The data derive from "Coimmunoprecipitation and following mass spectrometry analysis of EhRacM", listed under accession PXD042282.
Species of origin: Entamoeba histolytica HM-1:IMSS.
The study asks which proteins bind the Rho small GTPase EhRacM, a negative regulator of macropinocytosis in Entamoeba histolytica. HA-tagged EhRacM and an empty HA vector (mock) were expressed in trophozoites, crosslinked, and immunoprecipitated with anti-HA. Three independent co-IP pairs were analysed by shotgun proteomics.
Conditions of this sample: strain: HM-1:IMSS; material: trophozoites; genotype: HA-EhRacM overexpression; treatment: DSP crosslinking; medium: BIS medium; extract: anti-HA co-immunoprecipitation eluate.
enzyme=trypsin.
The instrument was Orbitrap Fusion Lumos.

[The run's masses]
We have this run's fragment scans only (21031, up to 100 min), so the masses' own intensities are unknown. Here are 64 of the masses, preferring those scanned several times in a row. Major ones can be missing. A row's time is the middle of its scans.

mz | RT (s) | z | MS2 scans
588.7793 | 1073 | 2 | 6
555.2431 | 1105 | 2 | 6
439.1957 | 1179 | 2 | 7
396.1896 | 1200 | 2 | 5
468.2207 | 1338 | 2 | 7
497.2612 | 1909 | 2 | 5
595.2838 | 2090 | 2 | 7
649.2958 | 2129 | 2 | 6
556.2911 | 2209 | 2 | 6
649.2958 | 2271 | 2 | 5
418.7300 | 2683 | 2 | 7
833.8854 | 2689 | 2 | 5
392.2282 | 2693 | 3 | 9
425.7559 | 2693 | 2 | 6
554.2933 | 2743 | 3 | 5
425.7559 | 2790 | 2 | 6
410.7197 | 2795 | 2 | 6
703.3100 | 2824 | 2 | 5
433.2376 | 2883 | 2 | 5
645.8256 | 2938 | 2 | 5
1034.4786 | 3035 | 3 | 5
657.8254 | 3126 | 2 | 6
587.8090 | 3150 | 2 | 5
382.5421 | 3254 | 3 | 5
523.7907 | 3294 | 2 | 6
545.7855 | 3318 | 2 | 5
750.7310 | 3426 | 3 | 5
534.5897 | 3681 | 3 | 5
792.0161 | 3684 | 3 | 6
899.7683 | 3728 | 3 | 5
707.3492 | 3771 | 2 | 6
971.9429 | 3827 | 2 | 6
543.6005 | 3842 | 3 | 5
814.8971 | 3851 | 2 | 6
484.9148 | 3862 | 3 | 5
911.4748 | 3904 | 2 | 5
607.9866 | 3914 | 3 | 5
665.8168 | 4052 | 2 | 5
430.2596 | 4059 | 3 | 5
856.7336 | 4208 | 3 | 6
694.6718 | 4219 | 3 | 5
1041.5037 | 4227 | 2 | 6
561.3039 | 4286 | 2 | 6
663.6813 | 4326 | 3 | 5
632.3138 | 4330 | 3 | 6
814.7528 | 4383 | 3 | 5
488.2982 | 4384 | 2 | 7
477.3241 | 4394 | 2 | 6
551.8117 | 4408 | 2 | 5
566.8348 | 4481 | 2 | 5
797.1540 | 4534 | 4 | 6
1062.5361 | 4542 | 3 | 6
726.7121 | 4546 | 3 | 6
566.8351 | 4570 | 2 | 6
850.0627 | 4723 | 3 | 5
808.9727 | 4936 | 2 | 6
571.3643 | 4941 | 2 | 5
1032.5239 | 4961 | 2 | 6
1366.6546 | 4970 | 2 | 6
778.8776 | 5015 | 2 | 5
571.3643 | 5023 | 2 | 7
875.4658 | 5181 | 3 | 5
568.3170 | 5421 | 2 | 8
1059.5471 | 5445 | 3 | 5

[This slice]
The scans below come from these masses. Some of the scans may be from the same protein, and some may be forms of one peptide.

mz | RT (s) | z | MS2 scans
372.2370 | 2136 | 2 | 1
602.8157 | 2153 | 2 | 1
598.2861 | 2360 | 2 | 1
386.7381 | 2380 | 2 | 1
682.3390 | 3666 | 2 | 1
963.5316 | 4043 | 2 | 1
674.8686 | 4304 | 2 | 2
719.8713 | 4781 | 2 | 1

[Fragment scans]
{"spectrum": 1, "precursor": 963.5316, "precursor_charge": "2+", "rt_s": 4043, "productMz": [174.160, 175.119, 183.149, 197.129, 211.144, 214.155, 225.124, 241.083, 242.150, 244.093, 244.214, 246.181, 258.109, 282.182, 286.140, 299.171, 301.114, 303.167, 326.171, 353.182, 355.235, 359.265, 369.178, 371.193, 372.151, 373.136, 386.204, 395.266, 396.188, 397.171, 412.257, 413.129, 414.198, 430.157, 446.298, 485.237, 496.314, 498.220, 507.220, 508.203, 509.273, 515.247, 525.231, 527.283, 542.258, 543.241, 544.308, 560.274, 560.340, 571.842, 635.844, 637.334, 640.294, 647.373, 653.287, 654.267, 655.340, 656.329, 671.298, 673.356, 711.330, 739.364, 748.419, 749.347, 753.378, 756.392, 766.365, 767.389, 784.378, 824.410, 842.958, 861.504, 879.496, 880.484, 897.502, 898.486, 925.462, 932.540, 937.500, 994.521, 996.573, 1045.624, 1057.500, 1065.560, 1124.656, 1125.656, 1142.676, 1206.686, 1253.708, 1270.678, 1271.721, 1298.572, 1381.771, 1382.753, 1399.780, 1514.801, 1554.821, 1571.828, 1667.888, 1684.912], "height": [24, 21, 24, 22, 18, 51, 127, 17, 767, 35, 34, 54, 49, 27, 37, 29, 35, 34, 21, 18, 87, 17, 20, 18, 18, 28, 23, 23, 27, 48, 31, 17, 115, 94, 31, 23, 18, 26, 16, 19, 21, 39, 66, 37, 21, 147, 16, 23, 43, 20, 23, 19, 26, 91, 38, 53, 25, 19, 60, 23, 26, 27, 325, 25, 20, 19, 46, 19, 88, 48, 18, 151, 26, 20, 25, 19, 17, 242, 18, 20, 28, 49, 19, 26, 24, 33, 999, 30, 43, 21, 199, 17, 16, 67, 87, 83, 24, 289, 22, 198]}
Proposed peptide: IQIGDQEPIAITSNSIVK (prob. 99%)
Source protein: 60S ribosomal protein L7, putative (EHI_141990, C4LW44)
Ions assigned: y2 = 246.181; y3 = 359.265; y4 = 446.298; y5 = 560.340; y6 = 647.373; y7 = 748.419; y8 = 861.504; y9 = 932.540; y10 = 1045.624; y11 = 1142.676; y11^2+ = 571.842; y12 = 1271.721; y13 = 1399.780; y14 = 1514.801; y15 = 1571.828; y16 = 1684.912; y16^2+ = 842.958; b2 = 242.150; b3 = 355.235; b4 = 412.257; b5 = 527.283; b6 = 655.340; b7 = 784.378; b9 = 994.521; b10 = 1065.560; y11-17 = 1125.656; y12-18 = 1253.708; y13-18 = 1381.771; y13-17 = 1382.753; y16-17 = 1667.888; b2-17 = 225.124; b5-18 = 509.273; b6-18 = 637.334; a2 = 214.155; a7 = 756.392; int PI-28 = 183.149; int PI = 211.144; int DQ = 244.093; int QE = 258.109; int PIA = 282.182; int IGD = 286.140; int QIG = 299.171; int GDQ = 301.114; int DQE = 373.136; int PIAI = 395.266; int QIGD = 414.198; int GDQE = 430.157; int PIAIT = 496.314

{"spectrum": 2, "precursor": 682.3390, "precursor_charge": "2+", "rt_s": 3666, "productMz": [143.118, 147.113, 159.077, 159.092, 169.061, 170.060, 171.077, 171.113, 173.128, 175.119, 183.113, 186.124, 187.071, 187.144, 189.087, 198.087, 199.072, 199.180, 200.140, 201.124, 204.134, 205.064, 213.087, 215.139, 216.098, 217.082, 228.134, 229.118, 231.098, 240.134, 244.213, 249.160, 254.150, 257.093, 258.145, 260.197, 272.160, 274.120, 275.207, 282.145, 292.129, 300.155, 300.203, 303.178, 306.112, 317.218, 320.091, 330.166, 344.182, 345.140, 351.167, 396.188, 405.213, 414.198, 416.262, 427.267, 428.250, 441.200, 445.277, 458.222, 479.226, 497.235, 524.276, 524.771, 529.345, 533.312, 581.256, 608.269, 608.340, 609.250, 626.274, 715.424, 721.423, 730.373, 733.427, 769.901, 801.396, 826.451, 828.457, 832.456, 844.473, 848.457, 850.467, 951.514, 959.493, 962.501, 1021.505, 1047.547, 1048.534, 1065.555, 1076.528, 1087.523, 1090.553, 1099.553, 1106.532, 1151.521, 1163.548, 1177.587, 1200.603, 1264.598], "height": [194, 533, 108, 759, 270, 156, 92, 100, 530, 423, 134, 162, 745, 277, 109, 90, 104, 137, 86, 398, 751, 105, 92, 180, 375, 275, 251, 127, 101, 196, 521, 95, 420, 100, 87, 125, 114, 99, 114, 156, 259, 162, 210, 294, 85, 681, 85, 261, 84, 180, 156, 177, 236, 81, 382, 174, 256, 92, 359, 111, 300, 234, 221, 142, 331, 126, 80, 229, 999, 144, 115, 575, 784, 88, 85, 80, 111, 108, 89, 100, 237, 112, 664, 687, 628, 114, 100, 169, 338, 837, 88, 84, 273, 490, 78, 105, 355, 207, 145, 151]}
Proposed peptide: VTGM(ox)DEWLLQR (prob. 99%)
Source protein: 60S ribosomal protein L7, putative (EHI_141990, C4LW44)
Ions assigned: y1 = 175.119; y2 = 303.178; y3 = 416.262; y4 = 529.345; y5 = 715.424; y6 = 844.473; y7 = 959.493; y8 = 1106.532; y9 = 1163.548; y10 = 1264.598; b2 = 201.124; b3 = 258.145; y6-18 = 826.451; y9-64 = 1099.553; y10-64 = 1200.603; b2-18 = 183.113; b3-18 = 240.134; a2 = 173.128; int TGM(ox) = 306.112; int GM(ox)D = 320.091; imm(W) = 159.092
Apparently also in the isolation window: EGINTEIYQLGK/2 at m/z 682.86, with y1 = 147.113; b2 = 187.071; y2 = 204.134; b3 = 300.155; y3 = 317.218; b4 = 414.198; y4 = 445.277; y5 = 608.340; y6 = 721.423; y7 = 850.467; y8 = 951.514; y9 = 1065.555

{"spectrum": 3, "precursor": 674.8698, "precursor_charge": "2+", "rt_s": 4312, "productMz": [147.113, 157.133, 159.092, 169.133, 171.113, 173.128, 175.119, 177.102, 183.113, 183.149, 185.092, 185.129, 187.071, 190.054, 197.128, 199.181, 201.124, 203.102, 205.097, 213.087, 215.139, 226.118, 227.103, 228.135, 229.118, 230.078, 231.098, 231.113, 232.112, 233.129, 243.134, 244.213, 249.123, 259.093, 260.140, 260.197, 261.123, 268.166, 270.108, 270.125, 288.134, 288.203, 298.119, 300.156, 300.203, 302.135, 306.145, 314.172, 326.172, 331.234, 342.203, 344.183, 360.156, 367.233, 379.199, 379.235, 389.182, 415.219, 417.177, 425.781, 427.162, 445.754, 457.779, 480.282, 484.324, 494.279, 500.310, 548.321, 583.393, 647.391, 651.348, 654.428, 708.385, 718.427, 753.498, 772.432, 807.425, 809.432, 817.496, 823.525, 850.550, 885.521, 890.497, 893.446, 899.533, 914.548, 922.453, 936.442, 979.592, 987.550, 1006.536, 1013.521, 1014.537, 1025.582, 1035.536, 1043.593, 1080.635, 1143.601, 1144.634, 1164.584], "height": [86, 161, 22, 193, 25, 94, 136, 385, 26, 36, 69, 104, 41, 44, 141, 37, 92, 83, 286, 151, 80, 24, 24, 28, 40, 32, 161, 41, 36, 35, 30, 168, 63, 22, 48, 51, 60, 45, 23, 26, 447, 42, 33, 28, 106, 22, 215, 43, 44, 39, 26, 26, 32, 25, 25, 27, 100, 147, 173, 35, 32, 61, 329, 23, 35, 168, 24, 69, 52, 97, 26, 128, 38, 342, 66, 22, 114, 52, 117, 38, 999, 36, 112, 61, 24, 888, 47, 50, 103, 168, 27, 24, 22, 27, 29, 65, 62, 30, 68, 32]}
Proposed peptide: GFTEPVAVM(ox)LLR (prob. 99%)
Source protein: 60S ribosomal protein L7, putative (EHI_141990, C4LW44)
Ions assigned: y1 = 175.119; y2 = 288.203; y4 = 548.321; y5 = 647.391; y6 = 718.427; y7 = 817.496; y8 = 914.548; y8^2+ = 457.779; y9 = 1043.593; y10 = 1144.634; b2 = 205.097; b3 = 306.145; y4-64 = 484.324; y5-64 = 583.393; y6-64 = 654.428; y7-64 = 753.498; y8-64 = 850.550; y8-64^2+ = 425.781; y9-64 = 979.592; y9-18 = 1025.582; y10-64 = 1080.635; b3-18 = 288.134; b4-18 = 417.177; a2 = 177.102; int PVA = 268.166; int EPV = 326.172; int PVAV = 367.233
Apparently also in the isolation window: AIELDPSDLTFK/2 at m/z 674.85, with y1 = 147.113; b2 = 185.129; b3 = 314.172; y7 = 807.425; y8 = 922.453; y9 = 1035.536; y10 = 1164.584

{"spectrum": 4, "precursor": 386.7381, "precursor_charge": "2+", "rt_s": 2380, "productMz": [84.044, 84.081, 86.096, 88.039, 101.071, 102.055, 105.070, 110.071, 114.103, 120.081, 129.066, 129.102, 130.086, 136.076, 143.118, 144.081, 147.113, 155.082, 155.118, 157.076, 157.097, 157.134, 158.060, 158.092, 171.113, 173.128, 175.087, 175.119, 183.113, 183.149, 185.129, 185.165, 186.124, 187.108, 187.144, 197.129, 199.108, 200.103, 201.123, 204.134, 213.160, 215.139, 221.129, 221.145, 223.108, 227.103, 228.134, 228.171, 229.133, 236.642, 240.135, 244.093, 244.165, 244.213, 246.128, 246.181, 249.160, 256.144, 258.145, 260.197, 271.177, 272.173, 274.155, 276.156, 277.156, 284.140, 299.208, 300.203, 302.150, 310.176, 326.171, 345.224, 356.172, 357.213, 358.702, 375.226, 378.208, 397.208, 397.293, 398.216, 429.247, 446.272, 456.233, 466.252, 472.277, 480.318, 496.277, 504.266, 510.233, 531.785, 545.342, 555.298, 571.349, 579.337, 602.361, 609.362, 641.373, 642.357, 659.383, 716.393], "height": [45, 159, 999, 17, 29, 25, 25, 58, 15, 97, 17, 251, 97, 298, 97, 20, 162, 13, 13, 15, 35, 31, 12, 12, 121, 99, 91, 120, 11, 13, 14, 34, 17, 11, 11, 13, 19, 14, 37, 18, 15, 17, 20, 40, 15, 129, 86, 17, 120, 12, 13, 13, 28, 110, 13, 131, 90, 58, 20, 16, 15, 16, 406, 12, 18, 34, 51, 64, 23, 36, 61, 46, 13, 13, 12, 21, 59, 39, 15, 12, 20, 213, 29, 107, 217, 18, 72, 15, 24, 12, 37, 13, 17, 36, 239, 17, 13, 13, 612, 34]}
Proposed peptide: LGGVTGLR (prob. 99%)
Source protein: 60S ribosomal protein L7, putative (EHI_141990, C4LW44)
Ions assigned: y1 = 175.119; y3 = 345.224; y4 = 446.272; y5 = 545.342; y6 = 602.361; y7 = 659.383; b2 = 171.113; b3 = 228.134; y1-17 = 158.092; y2-17 = 271.177; y4-17 = 429.247; y7-18 = 641.373; y7-17 = 642.357; a2 = 143.118; int GVT-18 = 240.135; int GVT = 258.145; imm(L/I) = 86.096

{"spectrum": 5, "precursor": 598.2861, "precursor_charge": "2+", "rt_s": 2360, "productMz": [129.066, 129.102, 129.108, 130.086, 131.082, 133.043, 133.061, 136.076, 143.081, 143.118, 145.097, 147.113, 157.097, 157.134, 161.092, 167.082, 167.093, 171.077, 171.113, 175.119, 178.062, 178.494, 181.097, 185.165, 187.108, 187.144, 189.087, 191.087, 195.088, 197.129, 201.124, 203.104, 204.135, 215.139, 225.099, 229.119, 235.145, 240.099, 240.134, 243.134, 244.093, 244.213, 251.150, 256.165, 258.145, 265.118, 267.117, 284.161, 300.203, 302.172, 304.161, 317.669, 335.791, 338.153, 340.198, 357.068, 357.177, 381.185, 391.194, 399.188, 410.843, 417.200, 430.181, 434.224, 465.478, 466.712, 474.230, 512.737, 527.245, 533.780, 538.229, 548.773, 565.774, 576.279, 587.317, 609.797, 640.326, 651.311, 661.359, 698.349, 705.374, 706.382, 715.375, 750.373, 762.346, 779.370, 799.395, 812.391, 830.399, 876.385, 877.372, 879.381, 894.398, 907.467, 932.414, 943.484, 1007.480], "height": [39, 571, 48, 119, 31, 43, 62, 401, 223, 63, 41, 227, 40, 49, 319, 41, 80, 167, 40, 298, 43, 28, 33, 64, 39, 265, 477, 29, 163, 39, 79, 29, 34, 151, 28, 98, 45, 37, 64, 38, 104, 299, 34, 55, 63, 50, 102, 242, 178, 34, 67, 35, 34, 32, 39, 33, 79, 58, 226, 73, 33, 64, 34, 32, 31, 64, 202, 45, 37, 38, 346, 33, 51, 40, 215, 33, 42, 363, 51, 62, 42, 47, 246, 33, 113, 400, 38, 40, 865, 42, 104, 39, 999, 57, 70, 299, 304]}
Proposed peptide: STIDQIM(ox)SER (prob. 99%)
Source protein: 60S ribosomal protein L7, putative (EHI_141990, C4LW44)
Ions assigned: y1 = 175.119; y2 = 304.161; y3 = 391.194; y4 = 538.229; y5 = 651.311; y6 = 779.370; y7 = 894.398; y8 = 1007.480; b2 = 189.087; b3 = 302.172; b4 = 417.200; y4-64 = 474.230; y5-64 = 587.317; y6-64 = 715.375; y6-17 = 762.346; y6-18^2+ = 381.185; y7-64 = 830.399; y7-18 = 876.385; y7-17 = 877.372; y8-64 = 943.484; b2-18 = 171.077; b3-18 = 284.161; b4-18 = 399.188; b5-18 = 527.245; b6-18 = 640.326; a2 = 161.092; int IDQ = 357.177

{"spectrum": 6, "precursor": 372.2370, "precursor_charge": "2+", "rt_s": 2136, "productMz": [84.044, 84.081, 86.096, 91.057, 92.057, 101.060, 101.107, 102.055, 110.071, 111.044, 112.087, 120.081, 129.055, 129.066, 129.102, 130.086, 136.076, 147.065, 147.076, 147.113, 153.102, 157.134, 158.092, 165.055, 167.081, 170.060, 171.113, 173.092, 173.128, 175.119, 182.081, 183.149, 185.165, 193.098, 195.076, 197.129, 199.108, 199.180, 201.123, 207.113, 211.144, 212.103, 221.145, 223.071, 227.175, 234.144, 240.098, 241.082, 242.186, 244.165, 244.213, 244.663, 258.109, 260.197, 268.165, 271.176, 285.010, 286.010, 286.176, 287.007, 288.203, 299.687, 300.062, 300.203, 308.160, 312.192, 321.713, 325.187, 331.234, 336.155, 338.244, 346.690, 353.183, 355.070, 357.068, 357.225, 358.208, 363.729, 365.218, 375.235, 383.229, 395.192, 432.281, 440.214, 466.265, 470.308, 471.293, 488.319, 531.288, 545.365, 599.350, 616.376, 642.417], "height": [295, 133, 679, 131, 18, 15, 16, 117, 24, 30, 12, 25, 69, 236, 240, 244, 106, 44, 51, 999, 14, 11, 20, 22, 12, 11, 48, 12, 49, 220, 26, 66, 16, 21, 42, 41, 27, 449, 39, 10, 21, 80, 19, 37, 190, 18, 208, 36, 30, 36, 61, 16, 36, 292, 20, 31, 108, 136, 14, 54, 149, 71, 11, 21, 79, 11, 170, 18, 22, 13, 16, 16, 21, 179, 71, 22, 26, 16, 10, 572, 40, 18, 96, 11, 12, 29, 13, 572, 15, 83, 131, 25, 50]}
Proposed peptide: TPITAIK (prob. 99%)
Source protein: 60S ribosomal protein L7, putative (EHI_141990, C4LW44)
Ions assigned: y1 = 147.113; y2 = 260.197; y3 = 331.234; y4 = 432.281; y5 = 545.365; y6 = 642.417; y6^2+ = 321.713; b2 = 199.108; b3 = 312.192; y1-18 = 129.102; y1-17 = 130.086; y2-18 = 242.186; b5-18 = 466.265; a2 = 171.113; int ITA-18 = 268.165; int ITA = 286.176; int PITA = 383.229; imm(K-17) = 84.081; imm(L/I) = 86.096; imm(K) = 101.107

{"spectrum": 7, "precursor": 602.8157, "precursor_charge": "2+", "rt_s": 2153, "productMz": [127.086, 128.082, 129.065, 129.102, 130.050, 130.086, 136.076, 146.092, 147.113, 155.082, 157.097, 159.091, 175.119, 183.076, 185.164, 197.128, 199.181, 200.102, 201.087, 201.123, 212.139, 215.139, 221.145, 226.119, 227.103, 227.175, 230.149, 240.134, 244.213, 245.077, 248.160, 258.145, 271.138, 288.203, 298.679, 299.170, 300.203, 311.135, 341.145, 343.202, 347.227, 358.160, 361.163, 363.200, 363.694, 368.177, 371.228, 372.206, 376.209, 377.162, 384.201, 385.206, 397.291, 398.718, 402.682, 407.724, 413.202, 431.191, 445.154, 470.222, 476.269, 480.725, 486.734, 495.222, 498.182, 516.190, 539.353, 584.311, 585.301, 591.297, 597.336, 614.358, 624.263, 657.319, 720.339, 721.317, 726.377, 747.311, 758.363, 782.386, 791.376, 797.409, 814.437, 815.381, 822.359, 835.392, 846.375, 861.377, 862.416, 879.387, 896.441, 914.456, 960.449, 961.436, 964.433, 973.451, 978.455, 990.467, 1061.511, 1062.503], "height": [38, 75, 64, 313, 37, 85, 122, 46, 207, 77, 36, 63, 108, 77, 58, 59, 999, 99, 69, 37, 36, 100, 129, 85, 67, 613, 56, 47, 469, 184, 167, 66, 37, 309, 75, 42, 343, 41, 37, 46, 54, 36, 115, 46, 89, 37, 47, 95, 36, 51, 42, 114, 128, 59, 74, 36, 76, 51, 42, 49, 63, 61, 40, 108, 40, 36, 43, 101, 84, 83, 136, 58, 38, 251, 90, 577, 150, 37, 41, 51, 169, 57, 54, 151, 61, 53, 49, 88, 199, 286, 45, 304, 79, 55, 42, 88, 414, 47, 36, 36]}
Proposed peptide: IIVGTPENM(ox)SK (prob. 99%)
Source protein: 60S ribosomal protein L7, putative (EHI_141990, C4LW44)
Ions assigned: y1 = 147.113; y4 = 495.222; y5 = 624.263; y6 = 721.317; y6^2+ = 361.163; y7 = 822.359; y8 = 879.387; y9 = 978.455; b2 = 227.175; y1-18 = 129.102; y1-17 = 130.086; y6-64 = 657.319; y7-64 = 758.363; y7-18^2+ = 402.682; y8-18 = 861.377; y8-18^2+ = 431.191; y9-64 = 914.456; y9-18 = 960.449; y9-17 = 961.436; y9-18^2+ = 480.725; a2 = 199.181; int VGT-18 = 240.134; int VGT = 258.145; int PEN = 341.145; int IVGT = 371.228

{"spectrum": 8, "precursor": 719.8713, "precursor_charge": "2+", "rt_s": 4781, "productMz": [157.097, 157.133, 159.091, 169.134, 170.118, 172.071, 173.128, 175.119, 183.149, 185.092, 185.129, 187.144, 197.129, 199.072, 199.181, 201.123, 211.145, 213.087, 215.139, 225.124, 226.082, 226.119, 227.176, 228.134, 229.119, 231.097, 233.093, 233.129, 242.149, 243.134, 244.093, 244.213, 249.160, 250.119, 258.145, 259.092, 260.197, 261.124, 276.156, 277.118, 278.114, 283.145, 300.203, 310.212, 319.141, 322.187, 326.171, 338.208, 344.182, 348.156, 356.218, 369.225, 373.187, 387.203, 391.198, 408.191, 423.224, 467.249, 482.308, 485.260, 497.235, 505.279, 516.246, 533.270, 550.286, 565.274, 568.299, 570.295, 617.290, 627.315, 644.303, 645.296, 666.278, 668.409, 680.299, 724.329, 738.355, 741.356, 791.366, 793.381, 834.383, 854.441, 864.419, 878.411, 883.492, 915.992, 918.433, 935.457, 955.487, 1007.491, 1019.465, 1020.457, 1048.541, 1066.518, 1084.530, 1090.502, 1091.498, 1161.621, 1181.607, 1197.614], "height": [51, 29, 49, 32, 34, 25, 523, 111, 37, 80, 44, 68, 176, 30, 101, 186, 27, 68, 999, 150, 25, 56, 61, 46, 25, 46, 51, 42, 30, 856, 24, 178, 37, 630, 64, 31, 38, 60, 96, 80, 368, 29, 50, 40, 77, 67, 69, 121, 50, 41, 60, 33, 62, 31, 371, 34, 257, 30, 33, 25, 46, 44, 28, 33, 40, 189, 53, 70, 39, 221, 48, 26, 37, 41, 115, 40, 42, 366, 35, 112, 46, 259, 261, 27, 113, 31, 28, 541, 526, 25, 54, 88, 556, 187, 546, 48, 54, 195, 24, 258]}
Proposed peptide: NYIIAALDNEFR (prob. 99%)
Source protein: Apyrase (EHI_050690, C4LTT9)
Ions assigned: y1 = 175.119; y2 = 322.187; y4 = 565.274; y5 = 680.299; y6 = 793.381; y7 = 864.419; y8 = 935.457; y9 = 1048.541; y10 = 1161.621; b2 = 278.114; b3 = 391.198; y8-17 = 918.433; b3-18 = 373.187; a2 = 250.119

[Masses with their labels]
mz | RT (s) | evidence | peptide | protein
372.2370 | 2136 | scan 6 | TPITAIK | 60S ribosomal protein L7, putative (C4LW44)
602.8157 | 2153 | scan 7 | IIVGTPENM(ox)SK | 60S ribosomal protein L7, putative (C4LW44)
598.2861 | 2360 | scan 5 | STIDQIM(ox)SER | 60S ribosomal protein L7, putative (C4LW44)
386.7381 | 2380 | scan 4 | LGGVTGLR | 60S ribosomal protein L7, putative (C4LW44)
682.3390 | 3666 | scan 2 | VTGM(ox)DEWLLQR | 60S ribosomal protein L7, putative (C4LW44)
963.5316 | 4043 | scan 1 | IQIGDQEPIAITSNSIVK | 60S ribosomal protein L7, putative (C4LW44)
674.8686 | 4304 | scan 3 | GFTEPVAVM(ox)LLR | 60S ribosomal protein L7, putative (C4LW44)
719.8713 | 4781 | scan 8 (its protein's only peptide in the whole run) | NYIIAALDNEFR | Apyrase (C4LTT9) (rests on one peptide)

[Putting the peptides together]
- Scans 1, 2, 3, 4, 5, 6 and 7: 7 peptides of 60S ribosomal protein L7, putative (EHI_141990, C4LW44). These scans cover residues 21-30, 87-105, 124-134, 162-179 and 230-248 of its 249 residues.